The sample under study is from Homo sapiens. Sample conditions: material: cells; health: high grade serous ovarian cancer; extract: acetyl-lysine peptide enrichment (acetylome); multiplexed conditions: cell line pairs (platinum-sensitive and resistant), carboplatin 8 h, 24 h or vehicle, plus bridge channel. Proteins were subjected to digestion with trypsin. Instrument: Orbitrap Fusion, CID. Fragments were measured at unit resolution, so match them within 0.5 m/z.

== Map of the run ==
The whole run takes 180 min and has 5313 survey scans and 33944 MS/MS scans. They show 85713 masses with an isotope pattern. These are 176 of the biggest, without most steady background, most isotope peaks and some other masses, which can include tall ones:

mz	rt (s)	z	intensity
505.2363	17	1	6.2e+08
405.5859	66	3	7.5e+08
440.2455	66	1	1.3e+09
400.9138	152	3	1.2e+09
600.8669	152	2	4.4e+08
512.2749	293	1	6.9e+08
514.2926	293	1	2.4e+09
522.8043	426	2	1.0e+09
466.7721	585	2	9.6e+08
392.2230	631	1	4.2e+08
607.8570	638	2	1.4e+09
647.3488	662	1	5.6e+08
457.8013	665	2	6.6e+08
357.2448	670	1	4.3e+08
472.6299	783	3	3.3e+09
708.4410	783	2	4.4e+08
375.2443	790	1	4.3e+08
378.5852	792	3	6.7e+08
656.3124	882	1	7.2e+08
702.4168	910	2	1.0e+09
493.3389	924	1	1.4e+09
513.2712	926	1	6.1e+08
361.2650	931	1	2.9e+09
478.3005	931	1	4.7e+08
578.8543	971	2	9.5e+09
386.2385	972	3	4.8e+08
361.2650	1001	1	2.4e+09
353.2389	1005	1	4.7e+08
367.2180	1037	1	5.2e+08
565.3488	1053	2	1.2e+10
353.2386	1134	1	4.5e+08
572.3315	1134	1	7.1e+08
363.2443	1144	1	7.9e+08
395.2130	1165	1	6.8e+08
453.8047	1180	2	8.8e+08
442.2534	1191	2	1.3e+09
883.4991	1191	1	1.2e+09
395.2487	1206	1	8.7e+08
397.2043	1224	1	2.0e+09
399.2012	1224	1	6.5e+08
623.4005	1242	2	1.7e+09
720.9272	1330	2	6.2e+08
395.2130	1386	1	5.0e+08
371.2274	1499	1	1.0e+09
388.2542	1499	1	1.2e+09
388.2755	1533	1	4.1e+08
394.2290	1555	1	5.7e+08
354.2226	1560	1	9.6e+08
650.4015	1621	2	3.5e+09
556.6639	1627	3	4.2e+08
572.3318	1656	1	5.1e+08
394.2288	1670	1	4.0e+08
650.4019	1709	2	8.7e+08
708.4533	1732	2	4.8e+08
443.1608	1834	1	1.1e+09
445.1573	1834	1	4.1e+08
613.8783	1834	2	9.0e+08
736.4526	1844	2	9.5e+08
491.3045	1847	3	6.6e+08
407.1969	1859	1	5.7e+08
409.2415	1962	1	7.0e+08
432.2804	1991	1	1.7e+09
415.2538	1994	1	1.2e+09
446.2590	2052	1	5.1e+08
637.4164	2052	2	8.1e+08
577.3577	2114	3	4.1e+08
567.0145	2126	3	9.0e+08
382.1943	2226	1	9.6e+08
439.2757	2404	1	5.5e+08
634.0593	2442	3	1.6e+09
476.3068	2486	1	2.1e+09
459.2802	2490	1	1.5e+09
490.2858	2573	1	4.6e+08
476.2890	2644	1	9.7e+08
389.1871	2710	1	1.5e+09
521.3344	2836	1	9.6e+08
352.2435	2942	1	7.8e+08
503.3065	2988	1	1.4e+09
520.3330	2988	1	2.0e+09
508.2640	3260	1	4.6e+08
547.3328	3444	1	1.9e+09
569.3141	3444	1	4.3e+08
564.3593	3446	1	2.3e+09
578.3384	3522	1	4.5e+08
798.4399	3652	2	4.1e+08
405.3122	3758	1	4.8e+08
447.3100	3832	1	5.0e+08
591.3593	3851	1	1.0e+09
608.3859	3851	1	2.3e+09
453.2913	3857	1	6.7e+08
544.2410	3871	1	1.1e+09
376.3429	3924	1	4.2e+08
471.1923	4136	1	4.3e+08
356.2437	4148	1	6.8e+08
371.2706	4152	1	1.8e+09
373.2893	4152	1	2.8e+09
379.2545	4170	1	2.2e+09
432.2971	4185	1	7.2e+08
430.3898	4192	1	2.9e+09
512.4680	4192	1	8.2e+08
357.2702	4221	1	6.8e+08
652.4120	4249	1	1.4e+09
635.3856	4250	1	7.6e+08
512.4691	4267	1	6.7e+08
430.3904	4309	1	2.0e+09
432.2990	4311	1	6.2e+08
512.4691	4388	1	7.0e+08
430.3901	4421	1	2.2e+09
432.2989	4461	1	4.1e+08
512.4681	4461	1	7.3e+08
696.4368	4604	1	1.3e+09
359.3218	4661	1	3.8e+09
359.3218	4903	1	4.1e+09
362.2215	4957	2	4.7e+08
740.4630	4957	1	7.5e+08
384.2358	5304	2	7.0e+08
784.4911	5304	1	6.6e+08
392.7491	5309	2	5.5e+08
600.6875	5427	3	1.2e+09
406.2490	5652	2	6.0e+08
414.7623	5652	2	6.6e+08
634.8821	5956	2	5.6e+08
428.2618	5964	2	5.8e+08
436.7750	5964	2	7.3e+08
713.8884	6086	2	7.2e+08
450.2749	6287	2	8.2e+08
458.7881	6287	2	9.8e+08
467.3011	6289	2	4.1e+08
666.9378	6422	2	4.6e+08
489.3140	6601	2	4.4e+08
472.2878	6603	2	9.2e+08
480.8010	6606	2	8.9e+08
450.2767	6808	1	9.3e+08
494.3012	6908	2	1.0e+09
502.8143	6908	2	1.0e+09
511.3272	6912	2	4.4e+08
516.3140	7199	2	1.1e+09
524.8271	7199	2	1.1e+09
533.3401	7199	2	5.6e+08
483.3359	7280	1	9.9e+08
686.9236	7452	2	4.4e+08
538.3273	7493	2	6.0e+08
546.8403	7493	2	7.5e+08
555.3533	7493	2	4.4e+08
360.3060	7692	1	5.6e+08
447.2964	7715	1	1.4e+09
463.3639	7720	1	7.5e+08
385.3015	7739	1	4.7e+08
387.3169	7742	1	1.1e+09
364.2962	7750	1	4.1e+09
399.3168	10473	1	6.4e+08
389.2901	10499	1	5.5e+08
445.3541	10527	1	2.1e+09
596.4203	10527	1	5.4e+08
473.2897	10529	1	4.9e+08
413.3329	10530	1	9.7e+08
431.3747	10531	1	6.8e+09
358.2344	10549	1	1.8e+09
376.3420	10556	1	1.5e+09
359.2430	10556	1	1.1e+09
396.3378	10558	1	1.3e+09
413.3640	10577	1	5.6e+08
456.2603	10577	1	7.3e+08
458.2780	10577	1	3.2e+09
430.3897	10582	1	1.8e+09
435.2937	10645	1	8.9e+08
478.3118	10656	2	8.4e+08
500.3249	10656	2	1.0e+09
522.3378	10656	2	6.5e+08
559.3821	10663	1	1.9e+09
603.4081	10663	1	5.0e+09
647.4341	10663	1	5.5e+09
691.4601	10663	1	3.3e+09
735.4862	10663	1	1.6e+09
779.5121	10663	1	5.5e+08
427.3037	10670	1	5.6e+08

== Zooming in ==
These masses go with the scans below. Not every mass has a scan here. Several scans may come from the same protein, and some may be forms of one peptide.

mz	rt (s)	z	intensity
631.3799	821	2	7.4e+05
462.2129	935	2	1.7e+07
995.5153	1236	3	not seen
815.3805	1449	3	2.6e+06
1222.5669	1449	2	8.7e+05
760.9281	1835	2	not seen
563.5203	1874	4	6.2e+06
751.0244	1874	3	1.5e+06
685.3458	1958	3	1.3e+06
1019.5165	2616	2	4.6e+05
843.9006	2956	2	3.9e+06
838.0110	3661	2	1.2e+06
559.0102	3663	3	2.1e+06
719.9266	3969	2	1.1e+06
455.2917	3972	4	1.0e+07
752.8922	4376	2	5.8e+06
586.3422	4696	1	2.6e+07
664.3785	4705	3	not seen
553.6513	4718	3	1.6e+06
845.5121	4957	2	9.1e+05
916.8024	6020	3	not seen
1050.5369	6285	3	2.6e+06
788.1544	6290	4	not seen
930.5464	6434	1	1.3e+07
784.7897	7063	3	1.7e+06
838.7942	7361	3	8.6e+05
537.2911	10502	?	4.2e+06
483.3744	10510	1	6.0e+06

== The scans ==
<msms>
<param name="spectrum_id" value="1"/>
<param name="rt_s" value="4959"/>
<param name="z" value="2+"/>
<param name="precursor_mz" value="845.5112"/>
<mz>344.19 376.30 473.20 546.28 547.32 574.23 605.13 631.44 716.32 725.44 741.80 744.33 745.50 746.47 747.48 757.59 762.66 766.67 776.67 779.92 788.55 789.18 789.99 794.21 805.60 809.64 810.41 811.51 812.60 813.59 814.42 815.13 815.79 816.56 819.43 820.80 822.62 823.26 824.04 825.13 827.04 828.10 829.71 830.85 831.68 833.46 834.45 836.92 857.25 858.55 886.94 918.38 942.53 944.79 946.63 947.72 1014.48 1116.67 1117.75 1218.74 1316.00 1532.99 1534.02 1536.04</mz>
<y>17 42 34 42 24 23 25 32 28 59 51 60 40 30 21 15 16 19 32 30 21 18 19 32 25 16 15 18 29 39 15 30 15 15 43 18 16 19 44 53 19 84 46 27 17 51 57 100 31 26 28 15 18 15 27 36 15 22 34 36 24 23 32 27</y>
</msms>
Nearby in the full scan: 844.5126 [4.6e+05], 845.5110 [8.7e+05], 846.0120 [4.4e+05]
Proposed peptide: (+229.16)-NETGLLSSIK(+42.01)K(+229.16) (99%)
Source protein: CTD small phosphatase-like protein 2 (CTDSPL2, Q05D32)
Annotated peaks:
* 344.19 = b1
* 376.30 = y1
* 473.20 = b2
* 546.28 = y2 or a3
* 574.23 = b3
* 631.44 = b4
* 716.32 = a5
* 744.33 = b5
* 746.47 = y4
* 833.46 = y5
* 836.92 = prec-H2O^2
* 946.63 = y6
* 1014.48 = b8-NH3
* 1116.67 = y8

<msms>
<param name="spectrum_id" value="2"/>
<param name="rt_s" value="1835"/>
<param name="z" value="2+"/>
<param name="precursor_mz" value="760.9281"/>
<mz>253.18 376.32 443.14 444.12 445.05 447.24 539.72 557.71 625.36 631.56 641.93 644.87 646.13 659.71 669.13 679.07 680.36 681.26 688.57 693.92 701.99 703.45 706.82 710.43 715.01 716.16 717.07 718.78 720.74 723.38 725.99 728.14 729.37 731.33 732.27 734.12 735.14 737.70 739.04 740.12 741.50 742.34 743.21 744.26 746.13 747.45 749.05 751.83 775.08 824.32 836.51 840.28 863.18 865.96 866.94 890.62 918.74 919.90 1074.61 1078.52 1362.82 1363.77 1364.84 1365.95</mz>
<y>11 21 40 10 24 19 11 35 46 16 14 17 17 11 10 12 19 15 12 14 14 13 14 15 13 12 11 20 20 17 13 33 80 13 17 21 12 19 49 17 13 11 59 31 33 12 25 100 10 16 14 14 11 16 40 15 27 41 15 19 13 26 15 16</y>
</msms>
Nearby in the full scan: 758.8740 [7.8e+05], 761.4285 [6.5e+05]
Proposed peptide: (+229.16)-GLAC(+57.02)GSK(+42.01)EAK(+229.16) (98%)
Source protein: Neurogenic locus notch homolog protein 1 (NOTCH1, P46531)
Annotated peaks:
* 376.32 = y1
* 443.14 = a3
* 447.24 = y2
* 729.37 = y4-NH3
* 746.13 = y4
* 751.83 = prec-H2O^2
* 890.62 = y6
* 1074.61 = b8

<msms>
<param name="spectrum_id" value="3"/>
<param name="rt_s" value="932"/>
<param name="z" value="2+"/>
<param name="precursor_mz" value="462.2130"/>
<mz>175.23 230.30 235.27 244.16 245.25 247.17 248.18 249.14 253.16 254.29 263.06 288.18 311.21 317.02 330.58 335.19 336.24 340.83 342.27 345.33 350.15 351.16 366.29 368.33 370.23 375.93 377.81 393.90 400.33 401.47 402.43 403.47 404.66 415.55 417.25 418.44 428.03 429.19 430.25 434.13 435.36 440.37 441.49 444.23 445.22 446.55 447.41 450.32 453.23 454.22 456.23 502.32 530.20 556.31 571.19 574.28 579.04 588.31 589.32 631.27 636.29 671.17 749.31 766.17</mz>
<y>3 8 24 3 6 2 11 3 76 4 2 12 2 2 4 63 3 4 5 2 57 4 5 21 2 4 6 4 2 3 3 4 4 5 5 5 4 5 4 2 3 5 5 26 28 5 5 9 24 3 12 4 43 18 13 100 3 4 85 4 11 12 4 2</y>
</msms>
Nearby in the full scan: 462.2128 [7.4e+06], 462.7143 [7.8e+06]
Proposed peptide: (+42.01)-MATRSC(+57.02)R (35%) or none of these (65%)
Source protein: Stromal membrane-associated protein 1 (SMAP1, Q8IYB5), if the peptide is right
Annotated peaks:
* 175.23 = y1
* 245.25 = b2
* 335.19 = y2
* 453.23 = prec-H2O^2
* 502.32 = b4
* 571.19 = b5-H2O
* 589.32 = b5
* 749.31 = b6

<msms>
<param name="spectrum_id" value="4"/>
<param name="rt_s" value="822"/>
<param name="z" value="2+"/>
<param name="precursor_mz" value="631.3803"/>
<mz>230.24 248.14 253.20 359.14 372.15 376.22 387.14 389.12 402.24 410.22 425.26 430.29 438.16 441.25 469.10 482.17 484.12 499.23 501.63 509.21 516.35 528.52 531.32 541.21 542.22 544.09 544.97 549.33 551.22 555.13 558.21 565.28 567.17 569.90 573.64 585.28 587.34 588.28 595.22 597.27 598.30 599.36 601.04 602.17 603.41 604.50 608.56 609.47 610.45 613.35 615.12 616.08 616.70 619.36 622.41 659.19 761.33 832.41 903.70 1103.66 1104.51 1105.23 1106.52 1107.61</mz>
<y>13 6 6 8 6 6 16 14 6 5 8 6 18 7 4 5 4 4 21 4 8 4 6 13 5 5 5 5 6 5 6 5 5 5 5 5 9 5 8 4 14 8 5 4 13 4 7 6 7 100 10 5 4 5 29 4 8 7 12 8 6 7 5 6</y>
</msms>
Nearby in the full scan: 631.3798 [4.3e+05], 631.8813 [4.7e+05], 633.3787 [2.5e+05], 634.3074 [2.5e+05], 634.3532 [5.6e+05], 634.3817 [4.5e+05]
Proposed peptide: (+229.16)-EAAGTGK(+42.01)K(+229.16) (99%)
Source protein: Protein capicua homolog (CIC, Q96RK0)
Annotated peaks:
* 376.22 = y1
* 402.24 = a2
* 430.29 = b2
* 558.21 = b4
* 585.28 = y3-H2O
* 603.41 = y3
* 604.50 = y3 M+1
* 622.41 = prec-H2O^2
* 659.19 = b5
* 761.33 = y5
* 832.41 = y6
* 903.70 = y7

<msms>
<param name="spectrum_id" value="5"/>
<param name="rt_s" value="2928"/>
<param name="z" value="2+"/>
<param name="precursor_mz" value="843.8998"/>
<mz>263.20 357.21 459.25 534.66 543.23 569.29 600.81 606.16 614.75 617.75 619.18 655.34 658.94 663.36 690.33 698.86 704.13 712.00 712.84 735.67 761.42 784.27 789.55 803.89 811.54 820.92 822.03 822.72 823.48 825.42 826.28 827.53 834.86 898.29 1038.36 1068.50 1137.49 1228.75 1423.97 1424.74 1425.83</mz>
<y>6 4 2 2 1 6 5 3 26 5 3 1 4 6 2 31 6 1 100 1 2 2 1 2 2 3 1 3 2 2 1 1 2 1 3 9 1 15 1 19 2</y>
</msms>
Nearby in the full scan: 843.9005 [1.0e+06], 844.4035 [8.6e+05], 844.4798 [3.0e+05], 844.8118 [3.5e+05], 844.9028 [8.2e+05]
Proposed peptide: (+229.16)-HC(+57.02)QENK(+42.01)C(+57.02)PVPF (99%)
Source protein: CREB-binding protein (CREBBP, Q92793) (or a close relative)
Annotated peaks:
* 263.20 = y2
* 459.25 = y4
* 614.75 = b7^2
* 619.18 = y5
* 655.34 = b3
* 663.36 = b8^2
* 712.84 = b9^2
* 1068.50 = b6
* 1228.75 = b7
* 1424.74 = b9
* 1425.83 = b9 M+1

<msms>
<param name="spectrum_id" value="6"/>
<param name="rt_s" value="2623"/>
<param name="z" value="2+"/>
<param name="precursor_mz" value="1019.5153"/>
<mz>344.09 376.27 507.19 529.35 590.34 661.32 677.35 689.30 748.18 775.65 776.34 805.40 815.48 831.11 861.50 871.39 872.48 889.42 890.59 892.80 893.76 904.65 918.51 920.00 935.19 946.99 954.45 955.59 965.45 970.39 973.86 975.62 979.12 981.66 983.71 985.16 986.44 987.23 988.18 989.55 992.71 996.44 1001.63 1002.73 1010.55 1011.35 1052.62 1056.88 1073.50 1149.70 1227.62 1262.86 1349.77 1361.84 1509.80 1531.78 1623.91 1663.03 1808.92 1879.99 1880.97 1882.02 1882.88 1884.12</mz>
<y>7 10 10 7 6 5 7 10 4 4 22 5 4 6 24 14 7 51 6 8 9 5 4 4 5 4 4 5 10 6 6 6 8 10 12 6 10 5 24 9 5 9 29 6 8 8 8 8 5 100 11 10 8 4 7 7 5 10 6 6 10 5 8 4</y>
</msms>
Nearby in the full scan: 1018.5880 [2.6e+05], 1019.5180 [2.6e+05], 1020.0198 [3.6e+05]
Proposed peptide: (+229.16)-NANC(+57.02)SLPSC(+57.02)QK(+42.01)MK(+229.16) (99%)
Source protein: CREB-binding protein (CREBBP, Q92793) (or a close relative)
Annotated peaks:
* 344.09 = b1
* 376.27 = y1
* 507.19 = y2
* 529.35 = b3
* 661.32 = a4
* 677.35 = y3
* 689.30 = b4
* 776.34 = b5
* 805.40 = y4
* 861.50 = a6
* 871.39 = b6-H2O
* 889.42 = b6
* 890.59 = b6 M+1
* 965.45 = y5
* 986.44 = b7
* 1010.55 = prec-H2O^2
* 1052.62 = y6
* 1073.50 = b8
* 1149.70 = y7
* 1262.86 = y8
* 1349.77 = y9
* 1509.80 = y10
* 1531.78 = b11
* 1623.91 = y11

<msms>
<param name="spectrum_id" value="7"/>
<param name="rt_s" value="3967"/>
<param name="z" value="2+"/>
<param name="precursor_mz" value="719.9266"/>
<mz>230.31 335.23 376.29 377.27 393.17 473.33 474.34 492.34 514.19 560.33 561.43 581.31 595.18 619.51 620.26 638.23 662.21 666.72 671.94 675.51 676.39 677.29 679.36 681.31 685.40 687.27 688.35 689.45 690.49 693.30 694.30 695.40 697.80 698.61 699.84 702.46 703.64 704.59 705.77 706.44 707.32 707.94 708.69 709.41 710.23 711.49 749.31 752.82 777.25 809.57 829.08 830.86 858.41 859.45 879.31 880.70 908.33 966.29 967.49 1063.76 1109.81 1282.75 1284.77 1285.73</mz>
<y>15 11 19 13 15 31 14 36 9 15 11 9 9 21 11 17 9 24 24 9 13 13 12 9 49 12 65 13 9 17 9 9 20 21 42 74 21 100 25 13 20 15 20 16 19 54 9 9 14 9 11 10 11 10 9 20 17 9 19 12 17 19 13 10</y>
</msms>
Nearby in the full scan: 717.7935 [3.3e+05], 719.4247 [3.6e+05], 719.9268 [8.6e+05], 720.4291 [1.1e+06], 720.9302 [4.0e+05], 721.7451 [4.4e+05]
Proposed peptide: (+229.16)-FGFGAK(+42.01)SPK(+229.16) (99%)
Source protein: Neuroblast differentiation-associated protein AHNAK (AHNAK, Q09666)
Annotated peaks:
* 376.29 = y1
* 473.33 = y2
* 560.33 = y3
* 581.31 = b3
* 620.26 = b4-H2O
* 638.23 = b4
* 709.41 = b5
* 858.41 = y6
* 879.31 = b6
* 1063.76 = b8

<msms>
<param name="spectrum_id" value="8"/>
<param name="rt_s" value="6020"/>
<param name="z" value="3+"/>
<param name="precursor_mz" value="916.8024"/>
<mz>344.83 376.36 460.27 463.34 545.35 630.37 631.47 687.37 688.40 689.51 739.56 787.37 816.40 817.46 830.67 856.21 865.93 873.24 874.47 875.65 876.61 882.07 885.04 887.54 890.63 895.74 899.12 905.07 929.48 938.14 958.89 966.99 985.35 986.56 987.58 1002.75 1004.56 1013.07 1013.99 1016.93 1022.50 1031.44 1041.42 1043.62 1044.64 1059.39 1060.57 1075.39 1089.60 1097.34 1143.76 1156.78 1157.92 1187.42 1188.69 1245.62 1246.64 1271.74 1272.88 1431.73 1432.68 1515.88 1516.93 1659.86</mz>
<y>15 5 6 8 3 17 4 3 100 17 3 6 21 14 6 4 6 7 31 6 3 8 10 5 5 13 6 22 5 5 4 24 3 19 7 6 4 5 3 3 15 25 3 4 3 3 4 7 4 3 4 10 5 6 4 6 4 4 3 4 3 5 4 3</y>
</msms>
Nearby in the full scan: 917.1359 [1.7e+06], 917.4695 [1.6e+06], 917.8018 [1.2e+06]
Proposed peptide: (+229.16)-MVK(+42.01)WGLGLDDEGSSQGEPQSK(+229.16) (99%)
Source protein: CREB-binding protein (CREBBP, Q92793)
Annotated peaks:
* 344.83 = y4^2
* 376.36 = y1
* 460.27 = b2
* 463.34 = y2
* 545.35 = y8^2
* 630.37 = b3
* 631.47 = b3 M+1
* 688.40 = y4
* 689.51 = y4 M+1
* 739.56 = y12^2
* 816.40 = b4
* 817.46 = y5
* 874.47 = y6
* 875.65 = y6 M+1
* 882.07 = y15^2
* 938.14 = b15^2
* 986.56 = b6
* 987.58 = b6 M+1
* 1031.44 = b17^2
* 1043.62 = b7
* 1044.64 = b7 M+1
* 1089.60 = y8
* 1143.76 = b19^2
* 1156.78 = b8
* 1157.92 = b8 M+1
* 1271.74 = b9
* 1272.88 = b9 M+1
* 1515.88 = b11
* 1516.93 = b11 M+1
* 1659.86 = b13

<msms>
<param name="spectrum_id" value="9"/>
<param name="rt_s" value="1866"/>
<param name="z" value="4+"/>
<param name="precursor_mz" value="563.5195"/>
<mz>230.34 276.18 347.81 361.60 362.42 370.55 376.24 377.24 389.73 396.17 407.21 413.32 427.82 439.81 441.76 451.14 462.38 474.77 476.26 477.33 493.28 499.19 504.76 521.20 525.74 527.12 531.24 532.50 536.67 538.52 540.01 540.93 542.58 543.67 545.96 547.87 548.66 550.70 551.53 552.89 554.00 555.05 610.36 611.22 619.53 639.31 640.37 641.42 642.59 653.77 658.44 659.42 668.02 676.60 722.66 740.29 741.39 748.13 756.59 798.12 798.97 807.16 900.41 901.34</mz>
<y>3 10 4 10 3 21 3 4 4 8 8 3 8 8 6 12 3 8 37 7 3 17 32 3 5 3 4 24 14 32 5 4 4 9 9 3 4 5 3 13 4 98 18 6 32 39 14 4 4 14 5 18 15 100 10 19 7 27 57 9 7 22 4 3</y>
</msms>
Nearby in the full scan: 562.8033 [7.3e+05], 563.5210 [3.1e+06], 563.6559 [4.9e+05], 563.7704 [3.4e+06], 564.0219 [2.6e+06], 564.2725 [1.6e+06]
Proposed peptide: (+229.16)-FVYTC(+57.02)NEC(+57.02)K(+42.01)HHVETR (99%)
Source protein: CREB-binding protein (CREBBP, Q92793) (or a close relative)
Annotated peaks:
* 276.18 = y2
* 377.24 = b1
* 474.77 = y7^2
* 476.26 = b2
* 477.33 = b2 M+1
* 504.76 = y11^3
* 538.52 = y12^3
* 545.96 = y8-H2O^2
* 555.05 = y8^2
* 610.36 = y9-H2O^2 or b12-H2O^3
* 619.53 = y9^2
* 639.31 = b3
* 640.37 = b3 M+1
* 659.42 = b13^3
* 676.60 = y10^2
* 740.29 = b4
* 741.39 = b4 M+1
* 756.59 = y11^2
* 807.16 = y12^2
* 900.41 = b5
* 901.34 = b5 M+1

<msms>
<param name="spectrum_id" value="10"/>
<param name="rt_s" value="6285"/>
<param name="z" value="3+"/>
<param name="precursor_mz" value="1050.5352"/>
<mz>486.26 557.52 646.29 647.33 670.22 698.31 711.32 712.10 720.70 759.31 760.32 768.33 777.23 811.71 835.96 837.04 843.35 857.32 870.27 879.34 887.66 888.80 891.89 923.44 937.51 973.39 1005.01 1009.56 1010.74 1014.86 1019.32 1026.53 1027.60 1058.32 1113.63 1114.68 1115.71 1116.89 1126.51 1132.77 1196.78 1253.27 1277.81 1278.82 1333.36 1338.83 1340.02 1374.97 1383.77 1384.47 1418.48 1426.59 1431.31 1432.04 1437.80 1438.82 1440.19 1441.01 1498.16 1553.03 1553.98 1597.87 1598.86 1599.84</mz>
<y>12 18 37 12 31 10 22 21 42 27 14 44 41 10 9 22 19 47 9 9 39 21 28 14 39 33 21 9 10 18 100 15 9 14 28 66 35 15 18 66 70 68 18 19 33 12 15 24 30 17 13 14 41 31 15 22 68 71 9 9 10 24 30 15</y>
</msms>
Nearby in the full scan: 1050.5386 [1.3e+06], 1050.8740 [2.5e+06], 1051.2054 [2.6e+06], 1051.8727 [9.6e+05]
Proposed peptide: (+229.16)-K(+229.16)YEFSPQTLC(+57.02)C(+57.02)YGK(+42.01)QLC(+57.02)TIPR (99%)
Source protein: CREB-binding protein (CREBBP, Q92793)
Annotated peaks:
* 486.26 = y4
* 557.52 = b5^2
* 646.29 = y5
* 647.33 = y5 M+1
* 670.22 = b7^2
* 720.70 = b8^2
* 759.31 = y6
* 760.32 = y6 M+1
* 777.23 = b9^2
* 857.32 = b10^2
* 887.66 = y7
* 888.80 = y7 M+1
* 1009.56 = b4-NH3 or b12-H2O^2
* 1019.32 = y16^2
* 1026.53 = b4
* 1027.60 = b4 M+1
* 1113.63 = b5
* 1114.68 = y9
* 1115.71 = y9 M+1
* 1277.81 = y10
* 1338.83 = b7
* 1437.80 = y11
* 1440.19 = b19^2
* 1553.03 = b9
* 1553.98 = b9 M+1
* 1597.87 = y12

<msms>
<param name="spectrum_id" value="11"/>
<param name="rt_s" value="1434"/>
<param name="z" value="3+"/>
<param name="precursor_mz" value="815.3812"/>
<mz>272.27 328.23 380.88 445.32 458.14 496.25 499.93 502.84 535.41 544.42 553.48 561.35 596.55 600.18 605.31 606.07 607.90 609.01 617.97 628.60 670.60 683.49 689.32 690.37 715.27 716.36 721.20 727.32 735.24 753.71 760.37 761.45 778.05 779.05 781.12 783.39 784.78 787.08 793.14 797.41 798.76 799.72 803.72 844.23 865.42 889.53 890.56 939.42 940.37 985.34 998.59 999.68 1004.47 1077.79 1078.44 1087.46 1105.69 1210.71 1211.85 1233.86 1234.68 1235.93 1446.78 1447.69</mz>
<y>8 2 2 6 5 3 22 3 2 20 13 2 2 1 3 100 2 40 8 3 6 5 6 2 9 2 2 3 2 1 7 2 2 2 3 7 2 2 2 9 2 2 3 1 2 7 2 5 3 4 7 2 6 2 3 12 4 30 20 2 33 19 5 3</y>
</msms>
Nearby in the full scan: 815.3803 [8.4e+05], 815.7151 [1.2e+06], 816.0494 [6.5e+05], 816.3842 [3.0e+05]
Proposed peptide: (+229.16)-TETQAEDTEPDPGESK(+42.01)GEPR (99%)
Source protein: CREB-binding protein (CREBBP, Q92793)
Annotated peaks:
* 272.27 = y2
* 458.14 = y4
* 499.93 = y9^2
* 544.42 = b3-NH3 or b8-H2O^2
* 553.48 = b8^2
* 561.35 = b3
* 606.07 = y11^2
* 617.97 = b9^2
* 670.60 = y12^2
* 689.32 = b4
* 690.37 = b4 M+1
* 715.27 = y6 or b11-H2O^2
* 721.20 = y13^2
* 760.37 = b5
* 761.45 = b5 M+1
* 865.42 = b14^2
* 889.53 = b6
* 890.56 = b6 M+1
* 998.59 = y9
* 999.68 = y9 M+1
* 1004.47 = b7
* 1087.46 = b18^2 or b8-H2O
* 1105.69 = b8
* 1210.71 = y11
* 1211.85 = y11 M+1
* 1234.68 = b9
* 1446.78 = b11
* 1447.69 = b11 M+1

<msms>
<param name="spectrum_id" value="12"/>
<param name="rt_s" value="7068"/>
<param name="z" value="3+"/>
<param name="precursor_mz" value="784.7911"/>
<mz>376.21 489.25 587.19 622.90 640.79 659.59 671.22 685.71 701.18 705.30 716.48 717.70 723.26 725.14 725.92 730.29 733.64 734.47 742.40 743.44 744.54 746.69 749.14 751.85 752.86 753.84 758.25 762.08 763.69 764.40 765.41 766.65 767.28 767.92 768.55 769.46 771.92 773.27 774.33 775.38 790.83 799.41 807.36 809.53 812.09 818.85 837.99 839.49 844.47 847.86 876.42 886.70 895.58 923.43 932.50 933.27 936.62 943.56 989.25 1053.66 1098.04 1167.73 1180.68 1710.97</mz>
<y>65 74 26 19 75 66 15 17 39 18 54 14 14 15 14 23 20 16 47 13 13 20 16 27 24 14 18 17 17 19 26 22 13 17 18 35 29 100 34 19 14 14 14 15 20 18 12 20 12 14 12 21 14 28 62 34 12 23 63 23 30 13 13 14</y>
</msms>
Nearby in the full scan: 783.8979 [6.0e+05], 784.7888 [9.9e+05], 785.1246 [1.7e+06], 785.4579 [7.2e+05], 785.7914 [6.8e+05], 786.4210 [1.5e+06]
Proposed peptide: (+229.16)-VNVEAPDVNLEGLGGK(+42.01)LK(+229.16) (99%)
Source protein: Neuroblast differentiation-associated protein AHNAK (AHNAK, Q09666)
Annotated peaks:
* 376.21 = y1
* 489.25 = y2
* 640.79 = b10^2
* 659.59 = y3
* 671.22 = b4
* 705.30 = b11^2
* 716.48 = y4
* 742.40 = b5
* 743.44 = b5 M+1
* 773.27 = y5
* 774.33 = y5 M+1
* 790.83 = b13^2
* 818.85 = b14^2
* 839.49 = b6
* 847.86 = b15^2
* 886.70 = y6
* 923.43 = b16-H2O^2
* 932.50 = b16^2
* 936.62 = b7-H2O
* 943.56 = y7
* 989.25 = b17^2
* 1053.66 = b8
* 1167.73 = b9 or y9-H2O

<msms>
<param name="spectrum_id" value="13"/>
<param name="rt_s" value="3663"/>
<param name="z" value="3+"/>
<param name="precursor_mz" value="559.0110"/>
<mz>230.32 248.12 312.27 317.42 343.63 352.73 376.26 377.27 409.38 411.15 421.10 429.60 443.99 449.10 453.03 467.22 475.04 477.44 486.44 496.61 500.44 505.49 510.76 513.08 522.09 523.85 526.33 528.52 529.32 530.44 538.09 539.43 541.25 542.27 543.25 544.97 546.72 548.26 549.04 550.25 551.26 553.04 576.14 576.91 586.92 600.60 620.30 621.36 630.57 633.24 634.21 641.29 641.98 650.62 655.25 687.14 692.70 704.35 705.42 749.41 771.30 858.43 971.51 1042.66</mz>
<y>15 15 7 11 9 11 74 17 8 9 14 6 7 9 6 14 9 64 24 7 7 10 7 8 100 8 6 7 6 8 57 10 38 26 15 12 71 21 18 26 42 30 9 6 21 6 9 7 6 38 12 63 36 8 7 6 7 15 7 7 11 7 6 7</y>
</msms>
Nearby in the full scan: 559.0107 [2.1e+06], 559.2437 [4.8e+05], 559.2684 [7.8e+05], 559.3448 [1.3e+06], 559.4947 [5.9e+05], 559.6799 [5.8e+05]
Proposed peptide: (+229.16)-LQGSGVSLASK(+42.01)K(+229.16) (99%)
Source protein: Neuroblast differentiation-associated protein AHNAK (AHNAK, Q09666)
Annotated peaks:
* 317.42 = y3^2
* 352.73 = y4^2
* 376.26 = y1
* 377.27 = y1 M+1
* 409.38 = y5^2
* 477.44 = b8-H2O^2
* 486.44 = b8^2
* 500.44 = a3
* 522.09 = b9^2
* 553.04 = prec-H2O^3
* 633.24 = y3
* 634.21 = y3 M+1
* 641.29 = b11-H2O^2
* 650.62 = b11^2
* 655.25 = b5-NH3
* 704.35 = y4
* 705.42 = y4 M+1
* 771.30 = b6
* 858.43 = b7
* 971.51 = b8
* 1042.66 = b9

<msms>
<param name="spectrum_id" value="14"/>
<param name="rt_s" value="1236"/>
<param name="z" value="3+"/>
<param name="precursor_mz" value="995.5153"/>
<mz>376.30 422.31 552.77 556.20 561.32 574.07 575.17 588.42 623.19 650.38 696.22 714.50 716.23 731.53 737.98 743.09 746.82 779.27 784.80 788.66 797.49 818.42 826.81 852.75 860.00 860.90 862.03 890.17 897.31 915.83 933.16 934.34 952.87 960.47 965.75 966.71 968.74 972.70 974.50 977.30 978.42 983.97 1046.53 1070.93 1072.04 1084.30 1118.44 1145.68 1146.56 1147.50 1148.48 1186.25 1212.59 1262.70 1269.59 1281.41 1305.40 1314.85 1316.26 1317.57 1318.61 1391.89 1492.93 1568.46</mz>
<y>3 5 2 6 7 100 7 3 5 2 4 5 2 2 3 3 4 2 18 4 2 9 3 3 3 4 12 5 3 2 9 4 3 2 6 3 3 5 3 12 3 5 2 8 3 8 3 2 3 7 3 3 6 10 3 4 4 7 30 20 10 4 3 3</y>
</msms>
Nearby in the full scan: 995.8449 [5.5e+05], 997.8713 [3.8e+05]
Proposed peptide: (+229.16)-K(+229.16)EESTAASETTEGSQGDSK(+42.01)NAK(+229.16) (99%)
Source protein: CREB-binding protein (CREBBP, Q92793)
Annotated peaks:
* 376.30 = y1
* 552.77 = b6^2
* 561.32 = y3
* 588.42 = b7^2
* 731.53 = y4
* 818.42 = y5
* 862.03 = y14^2 or b12^2
* 1212.59 = b19^2
* 1262.70 = b8 or y10
* 1269.59 = b20^2

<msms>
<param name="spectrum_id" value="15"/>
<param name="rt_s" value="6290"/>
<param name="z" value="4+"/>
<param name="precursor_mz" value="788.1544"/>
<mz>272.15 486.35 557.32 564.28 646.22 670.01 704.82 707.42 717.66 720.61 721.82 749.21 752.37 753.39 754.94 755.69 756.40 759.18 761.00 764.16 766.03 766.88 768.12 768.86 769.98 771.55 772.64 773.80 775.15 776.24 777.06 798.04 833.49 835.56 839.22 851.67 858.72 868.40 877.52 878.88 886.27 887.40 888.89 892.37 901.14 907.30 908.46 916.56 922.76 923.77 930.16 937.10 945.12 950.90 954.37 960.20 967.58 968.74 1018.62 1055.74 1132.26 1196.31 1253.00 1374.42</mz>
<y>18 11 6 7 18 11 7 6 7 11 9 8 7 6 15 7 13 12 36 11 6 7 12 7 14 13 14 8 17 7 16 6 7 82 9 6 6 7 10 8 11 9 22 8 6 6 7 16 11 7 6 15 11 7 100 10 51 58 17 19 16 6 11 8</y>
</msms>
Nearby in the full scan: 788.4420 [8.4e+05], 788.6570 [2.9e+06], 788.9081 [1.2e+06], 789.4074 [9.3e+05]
The same neutral mass as scan 10, at another charge and at about the same time. Shared peaks include scan 10's b5^2, b7^2, b8^2, b9^2, y4, y5 and y6.
Proposed peptide: (+229.16)-K(+229.16)YEFSPQTLC(+57.02)C(+57.02)YGK(+42.01)QLC(+57.02)TIPR (99%)
Source protein: CREB-binding protein (CREBBP, Q92793)
Annotated peaks:
* 272.15 = y2
* 486.35 = y4
* 557.32 = b5^2
* 646.22 = y5
* 670.01 = b7^2
* 720.61 = b8^2
* 759.18 = y6
* 777.06 = b9^2
* 835.56 = b16^3
* 888.89 = b17^3
* 922.76 = b18^3
* 937.10 = b11^2
* 960.20 = b19^3
* 1018.62 = b12^2
* 1132.26 = b14^2
* 1196.31 = b15^2
* 1253.00 = b16^2

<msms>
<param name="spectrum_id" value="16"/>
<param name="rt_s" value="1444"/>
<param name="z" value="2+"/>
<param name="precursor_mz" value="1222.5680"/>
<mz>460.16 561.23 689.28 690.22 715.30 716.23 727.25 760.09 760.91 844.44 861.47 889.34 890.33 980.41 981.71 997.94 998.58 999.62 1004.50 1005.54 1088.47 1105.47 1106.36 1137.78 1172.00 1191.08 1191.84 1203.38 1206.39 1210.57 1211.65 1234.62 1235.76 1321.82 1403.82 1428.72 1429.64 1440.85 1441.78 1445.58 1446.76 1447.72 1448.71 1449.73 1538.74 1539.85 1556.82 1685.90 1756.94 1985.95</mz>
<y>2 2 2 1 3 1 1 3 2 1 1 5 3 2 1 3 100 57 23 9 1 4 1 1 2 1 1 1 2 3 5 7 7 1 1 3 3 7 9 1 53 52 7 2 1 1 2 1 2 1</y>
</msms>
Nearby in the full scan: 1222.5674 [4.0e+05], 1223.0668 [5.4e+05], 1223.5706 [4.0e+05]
Same neutral mass as scan 11, at another charge and at about the same time. The peaks in common include scan 11's b4, b6, b7, b8, b9, b11, y9 and y11.
Proposed peptide: (+229.16)-TETQAEDTEPDPGESK(+42.01)GEPR (99%)
Source protein: CREB-binding protein (CREBBP, Q92793)
Annotated peaks:
* 689.28 = b4
* 690.22 = b4 M+1
* 715.30 = y6
* 716.23 = y6 M+1
* 844.44 = y7
* 889.34 = b6
* 890.33 = b6 M+1
* 998.58 = y9
* 999.62 = y9 M+1
* 1004.50 = b7
* 1005.54 = b7 M+1
* 1105.47 = b8
* 1106.36 = b8 M+1
* 1210.57 = y11
* 1234.62 = b9
* 1235.76 = b9 M+1
* 1428.72 = b11-H2O
* 1440.85 = y13
* 1446.76 = b11
* 1447.72 = b11 M+1

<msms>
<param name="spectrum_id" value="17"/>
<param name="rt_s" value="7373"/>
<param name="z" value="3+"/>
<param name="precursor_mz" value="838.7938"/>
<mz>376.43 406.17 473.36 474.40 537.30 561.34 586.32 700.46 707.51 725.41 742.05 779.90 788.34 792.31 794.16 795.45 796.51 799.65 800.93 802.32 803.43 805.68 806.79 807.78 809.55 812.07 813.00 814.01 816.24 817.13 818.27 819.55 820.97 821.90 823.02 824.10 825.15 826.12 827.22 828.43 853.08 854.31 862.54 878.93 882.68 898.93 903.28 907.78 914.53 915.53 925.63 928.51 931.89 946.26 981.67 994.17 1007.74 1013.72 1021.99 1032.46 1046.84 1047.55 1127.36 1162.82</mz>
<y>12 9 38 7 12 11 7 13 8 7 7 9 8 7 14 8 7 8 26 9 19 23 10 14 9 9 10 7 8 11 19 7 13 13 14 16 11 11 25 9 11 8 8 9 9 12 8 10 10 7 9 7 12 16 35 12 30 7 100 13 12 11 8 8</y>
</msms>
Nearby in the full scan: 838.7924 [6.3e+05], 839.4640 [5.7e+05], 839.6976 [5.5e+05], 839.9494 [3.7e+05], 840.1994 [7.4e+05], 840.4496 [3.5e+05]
Proposed peptide: (+229.16)-ISMPGFK(+42.01)GEGPEVDVNLPK(+229.16) (99%)
Source protein: Neuroblast differentiation-associated protein AHNAK (AHNAK, Q09666)
Annotated peaks:
* 376.43 = y1
* 473.36 = y2
* 474.40 = y2 M+1
* 561.34 = b3
* 586.32 = y3
* 700.46 = y4
* 742.05 = y12^2
* 799.65 = y5
* 800.93 = b13^2
* 827.22 = y13^2
* 862.54 = b6
* 914.53 = y6
* 915.53 = y6 M+1
* 1013.72 = y7
* 1021.99 = b17^2
* 1032.46 = b7

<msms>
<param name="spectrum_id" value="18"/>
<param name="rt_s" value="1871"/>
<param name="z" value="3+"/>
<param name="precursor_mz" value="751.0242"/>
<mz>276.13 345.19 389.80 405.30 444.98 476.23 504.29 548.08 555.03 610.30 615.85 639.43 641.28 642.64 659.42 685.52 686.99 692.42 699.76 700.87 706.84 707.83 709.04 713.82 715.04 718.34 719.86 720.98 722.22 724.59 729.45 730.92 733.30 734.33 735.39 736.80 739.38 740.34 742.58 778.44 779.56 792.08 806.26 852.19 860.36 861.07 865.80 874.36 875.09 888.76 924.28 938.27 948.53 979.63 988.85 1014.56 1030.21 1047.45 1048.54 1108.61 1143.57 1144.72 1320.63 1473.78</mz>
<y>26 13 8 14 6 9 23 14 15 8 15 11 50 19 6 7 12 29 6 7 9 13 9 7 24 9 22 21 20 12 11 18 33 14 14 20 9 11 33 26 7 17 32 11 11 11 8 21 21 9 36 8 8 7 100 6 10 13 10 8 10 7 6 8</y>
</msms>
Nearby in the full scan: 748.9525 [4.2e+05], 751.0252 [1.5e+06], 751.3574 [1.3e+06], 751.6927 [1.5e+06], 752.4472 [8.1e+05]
The same neutral mass as scan 9, at another charge and at about the same time. Recurring here: scan 9's b2, b3, b4, b13^3, y2 and y8^2.
Proposed peptide: (+229.16)-FVYTC(+57.02)NEC(+57.02)K(+42.01)HHVETR (99%)
Source protein: CREB-binding protein (CREBBP, Q92793) (or a close relative)
Annotated peaks:
* 276.13 = y2
* 389.80 = y6^2
* 405.30 = y3
* 476.23 = b2
* 504.29 = y4
* 555.03 = y8^2
* 639.43 = b3
* 641.28 = y5
* 659.42 = b13^3
* 740.34 = b4
* 778.44 = y6
* 779.56 = y6 M+1
* 806.26 = b10^2
* 874.36 = b11^2
* 888.76 = y13^2
* 924.28 = b12^2
* 938.27 = y14^2
* 948.53 = y7
* 979.63 = b13-H2O^2
* 988.85 = b13^2
* 1014.56 = b6
* 1030.21 = b14-H2O^2
* 1108.61 = y8
* 1143.57 = b7
* 1144.72 = b7 M+1
* 1473.78 = b9

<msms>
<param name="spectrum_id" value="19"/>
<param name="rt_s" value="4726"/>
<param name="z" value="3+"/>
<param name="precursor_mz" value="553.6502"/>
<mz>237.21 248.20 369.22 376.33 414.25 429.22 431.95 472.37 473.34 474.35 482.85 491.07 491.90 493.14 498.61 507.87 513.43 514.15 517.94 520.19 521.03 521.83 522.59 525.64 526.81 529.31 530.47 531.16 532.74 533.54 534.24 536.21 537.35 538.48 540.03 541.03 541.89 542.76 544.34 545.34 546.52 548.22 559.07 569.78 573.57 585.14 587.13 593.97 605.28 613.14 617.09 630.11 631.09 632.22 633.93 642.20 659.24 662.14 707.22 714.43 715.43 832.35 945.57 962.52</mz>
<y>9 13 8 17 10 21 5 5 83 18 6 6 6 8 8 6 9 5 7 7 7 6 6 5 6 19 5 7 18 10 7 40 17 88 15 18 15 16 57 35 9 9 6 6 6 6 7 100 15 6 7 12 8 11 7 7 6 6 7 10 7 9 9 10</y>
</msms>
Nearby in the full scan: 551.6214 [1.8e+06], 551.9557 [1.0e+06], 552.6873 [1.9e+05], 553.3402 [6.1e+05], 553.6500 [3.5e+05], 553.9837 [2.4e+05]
Proposed peptide: (+229.16)-MPEMNIK(+42.01)APK(+229.16) (99%)
Source protein: Neuroblast differentiation-associated protein AHNAK (AHNAK, Q09666)
Annotated peaks:
* 237.21 = y2^2
* 376.33 = y1
* 414.25 = y5^2
* 473.34 = y2
* 474.35 = y2 M+1
* 544.34 = y3
* 593.97 = b8^2
* 714.43 = y4
* 832.35 = b5
* 945.57 = b6

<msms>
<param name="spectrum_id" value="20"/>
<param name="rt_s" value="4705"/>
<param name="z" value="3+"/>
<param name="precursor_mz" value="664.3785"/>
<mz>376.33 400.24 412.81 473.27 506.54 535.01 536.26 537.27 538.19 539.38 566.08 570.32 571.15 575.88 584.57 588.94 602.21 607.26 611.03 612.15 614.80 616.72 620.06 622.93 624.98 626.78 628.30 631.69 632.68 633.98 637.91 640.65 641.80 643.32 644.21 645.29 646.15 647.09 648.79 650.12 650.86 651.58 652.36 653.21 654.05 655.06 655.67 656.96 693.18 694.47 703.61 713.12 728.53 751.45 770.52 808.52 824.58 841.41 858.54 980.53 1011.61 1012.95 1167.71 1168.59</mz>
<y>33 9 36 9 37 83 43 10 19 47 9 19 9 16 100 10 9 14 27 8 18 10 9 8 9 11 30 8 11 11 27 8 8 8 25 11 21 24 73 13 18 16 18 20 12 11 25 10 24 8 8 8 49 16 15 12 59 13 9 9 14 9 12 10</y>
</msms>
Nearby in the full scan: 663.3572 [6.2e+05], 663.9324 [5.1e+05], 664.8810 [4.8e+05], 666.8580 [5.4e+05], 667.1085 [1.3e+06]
Proposed peptide: (+229.16)-LGVATVAK(+42.01)GVC(+57.02)GAC(+57.02)K(+229.16) (99%)
Source protein: Paxillin (PXN, P49023)
Annotated peaks:
* 376.33 = y1
* 400.24 = b2
* 506.54 = b8^2
* 535.01 = b9^2
* 536.26 = y2
* 537.27 = y2 M+1
* 570.32 = b4
* 571.15 = b4 M+1
* 584.57 = b10^2
* 607.26 = y3
* 693.18 = b12^2
* 728.53 = b13^2
* 770.52 = b6
* 808.52 = b14^2
* 824.58 = y5
* 841.41 = b7
* 980.53 = y7
* 1011.61 = b8
* 1167.71 = b10
* 1168.59 = b10 M+1

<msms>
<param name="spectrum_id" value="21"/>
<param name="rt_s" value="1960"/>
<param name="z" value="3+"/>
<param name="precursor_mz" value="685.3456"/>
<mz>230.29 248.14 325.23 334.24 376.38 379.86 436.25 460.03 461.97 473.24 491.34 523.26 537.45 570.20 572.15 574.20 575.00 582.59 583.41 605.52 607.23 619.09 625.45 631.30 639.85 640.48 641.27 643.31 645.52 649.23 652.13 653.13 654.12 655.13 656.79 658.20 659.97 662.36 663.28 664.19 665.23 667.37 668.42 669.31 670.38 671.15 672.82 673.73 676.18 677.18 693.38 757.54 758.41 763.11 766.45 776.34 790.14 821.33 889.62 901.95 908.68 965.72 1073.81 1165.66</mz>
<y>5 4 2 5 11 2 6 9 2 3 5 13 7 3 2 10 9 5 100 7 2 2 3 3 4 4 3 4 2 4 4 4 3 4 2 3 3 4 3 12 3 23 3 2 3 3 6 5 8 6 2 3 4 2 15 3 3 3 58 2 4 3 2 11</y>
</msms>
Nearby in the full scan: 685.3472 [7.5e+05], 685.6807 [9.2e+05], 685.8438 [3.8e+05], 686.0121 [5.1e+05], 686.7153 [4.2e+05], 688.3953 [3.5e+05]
Compared with scan 6, this peptide measures about 16.00 Da heavier. Recurring here: that scan's b5, b6 and y1. Shifted by that mass: scan 6's y2 to 523.26, y3 to 693.38, y7 to 1165.66.
Proposed peptide: (+229.16)-NANC(+57.02)SLPSC(+57.02)QK(+42.01)M(+15.99)K(+229.16) (99%)
Source protein: CREB-binding protein (CREBBP, Q92793) (or a close relative)
Annotated peaks:
* 376.38 = y1
* 523.26 = y2
* 583.41 = y7^2
* 693.38 = y3
* 766.45 = b11^2
* 776.34 = b5
* 889.62 = b6
* 1165.66 = y7

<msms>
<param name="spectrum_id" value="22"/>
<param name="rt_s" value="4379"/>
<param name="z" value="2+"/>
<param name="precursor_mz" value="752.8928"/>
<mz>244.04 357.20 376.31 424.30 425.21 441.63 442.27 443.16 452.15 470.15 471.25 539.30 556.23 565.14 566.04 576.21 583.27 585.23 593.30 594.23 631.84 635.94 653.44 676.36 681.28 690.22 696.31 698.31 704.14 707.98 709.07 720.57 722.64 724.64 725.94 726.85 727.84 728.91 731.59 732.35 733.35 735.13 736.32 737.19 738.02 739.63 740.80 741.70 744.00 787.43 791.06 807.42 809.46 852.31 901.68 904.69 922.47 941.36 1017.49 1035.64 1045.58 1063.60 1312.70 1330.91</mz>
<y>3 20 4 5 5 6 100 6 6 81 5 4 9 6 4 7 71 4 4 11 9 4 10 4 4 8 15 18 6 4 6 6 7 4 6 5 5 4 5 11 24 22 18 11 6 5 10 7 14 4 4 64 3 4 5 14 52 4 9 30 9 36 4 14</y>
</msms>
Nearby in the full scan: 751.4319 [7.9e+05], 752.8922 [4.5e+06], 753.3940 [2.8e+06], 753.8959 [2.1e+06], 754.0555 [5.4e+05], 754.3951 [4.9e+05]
Proposed peptide: (+42.01)-AENLLDGPPNPK(+42.01)R (99%)
Source protein: CREB-binding protein (CREBBP, Q92793)
Annotated peaks:
* 357.20 = b3
* 424.30 = y3-H2O
* 442.27 = y3
* 443.16 = y3 M+1
* 452.15 = b4-H2O
* 470.15 = b4
* 471.25 = b4 M+1
* 539.30 = y4-NH3
* 556.23 = y4
* 583.27 = b5
* 631.84 = y11^2
* 653.44 = y5
* 681.28 = b6-NH3
* 696.31 = y12^2
* 698.31 = b6
* 732.35 = y6-H2O
* 733.35 = y6-NH3
* 744.00 = prec-H2O^2
* 807.42 = y7
* 852.31 = b8
* 922.47 = y8
* 1017.49 = y9-H2O
* 1035.64 = y9
* 1045.58 = b10-H2O
* 1063.60 = b10
* 1312.70 = b12-H2O

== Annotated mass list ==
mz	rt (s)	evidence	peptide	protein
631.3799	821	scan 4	(+229.16)-EAAGTGK(+42.01)K(+229.16)	CIC
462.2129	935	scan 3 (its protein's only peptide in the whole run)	(+42.01)-MATRSC(+57.02)R (only a guess)	SMAP1, if the peptide is right (rests on one peptide)
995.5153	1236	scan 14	(+229.16)-K(+229.16)EESTAASETTEGSQGDSK(+42.01)NAK(+229.16)	CREBBP
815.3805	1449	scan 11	(+229.16)-TETQAEDTEPDPGESK(+42.01)GEPR	CREBBP
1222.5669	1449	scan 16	(+229.16)-TETQAEDTEPDPGESK(+42.01)GEPR	CREBBP
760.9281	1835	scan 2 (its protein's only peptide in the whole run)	(+229.16)-GLAC(+57.02)GSK(+42.01)EAK(+229.16)	NOTCH1 (rests on one peptide)
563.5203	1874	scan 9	(+229.16)-FVYTC(+57.02)NEC(+57.02)K(+42.01)HHVETR	CREBBP (or a close relative)
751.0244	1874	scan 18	(+229.16)-FVYTC(+57.02)NEC(+57.02)K(+42.01)HHVETR	CREBBP (or a close relative)
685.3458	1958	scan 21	(+229.16)-NANC(+57.02)SLPSC(+57.02)QK(+42.01)M(+15.99)K(+229.16)	CREBBP (or a close relative)
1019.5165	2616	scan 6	(+229.16)-NANC(+57.02)SLPSC(+57.02)QK(+42.01)MK(+229.16)	CREBBP (or a close relative)
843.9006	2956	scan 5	(+229.16)-HC(+57.02)QENK(+42.01)C(+57.02)PVPF	CREBBP (or a close relative)
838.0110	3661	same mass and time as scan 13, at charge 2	(+229.16)-LQGSGVSLASK(+42.01)K(+229.16)	AHNAK
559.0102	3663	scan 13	(+229.16)-LQGSGVSLASK(+42.01)K(+229.16)	AHNAK
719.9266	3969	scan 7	(+229.16)-FGFGAK(+42.01)SPK(+229.16)	AHNAK
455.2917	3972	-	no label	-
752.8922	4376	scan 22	(+42.01)-AENLLDGPPNPK(+42.01)R	CREBBP
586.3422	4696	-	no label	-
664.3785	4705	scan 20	(+229.16)-LGVATVAK(+42.01)GVC(+57.02)GAC(+57.02)K(+229.16)	PXN
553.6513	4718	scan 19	(+229.16)-MPEMNIK(+42.01)APK(+229.16)	AHNAK
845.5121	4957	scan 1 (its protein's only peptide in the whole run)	(+229.16)-NETGLLSSIK(+42.01)K(+229.16)	CTDSPL2 (rests on one peptide)
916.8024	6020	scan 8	(+229.16)-MVK(+42.01)WGLGLDDEGSSQGEPQSK(+229.16)	CREBBP
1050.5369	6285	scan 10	(+229.16)-K(+229.16)YEFSPQTLC(+57.02)C(+57.02)YGK(+42.01)QLC(+57.02)TIPR	CREBBP
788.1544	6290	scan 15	(+229.16)-K(+229.16)YEFSPQTLC(+57.02)C(+57.02)YGK(+42.01)QLC(+57.02)TIPR	CREBBP
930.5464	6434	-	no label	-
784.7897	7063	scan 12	(+229.16)-VNVEAPDVNLEGLGGK(+42.01)LK(+229.16)	AHNAK
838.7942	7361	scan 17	(+229.16)-ISMPGFK(+42.01)GEGPEVDVNLPK(+229.16)	AHNAK
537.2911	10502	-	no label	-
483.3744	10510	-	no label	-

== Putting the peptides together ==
- Scans 5, 6, 8, 9, 10, 11, 14, 15, 16, 18, 21 and 22: 8 peptides of CREB-binding protein (CREBBP, Q92793). These scans cover residues 2-14, 999-1018, 1203-1223, 1565-1586, 1703-1717, 1742-1762, 1787-1799 and 1832-1842 of its 2442 residues. 3 of the peptides could also come from a close relative.
- Scans 7, 12, 13, 17 and 19: 5 peptides of Neuroblast differentiation-associated protein AHNAK (AHNAK, Q09666). These scans cover residues 664-681, 936-945, 3158-3176, 4980-4988 and 5848-5859 of its 5890 residues.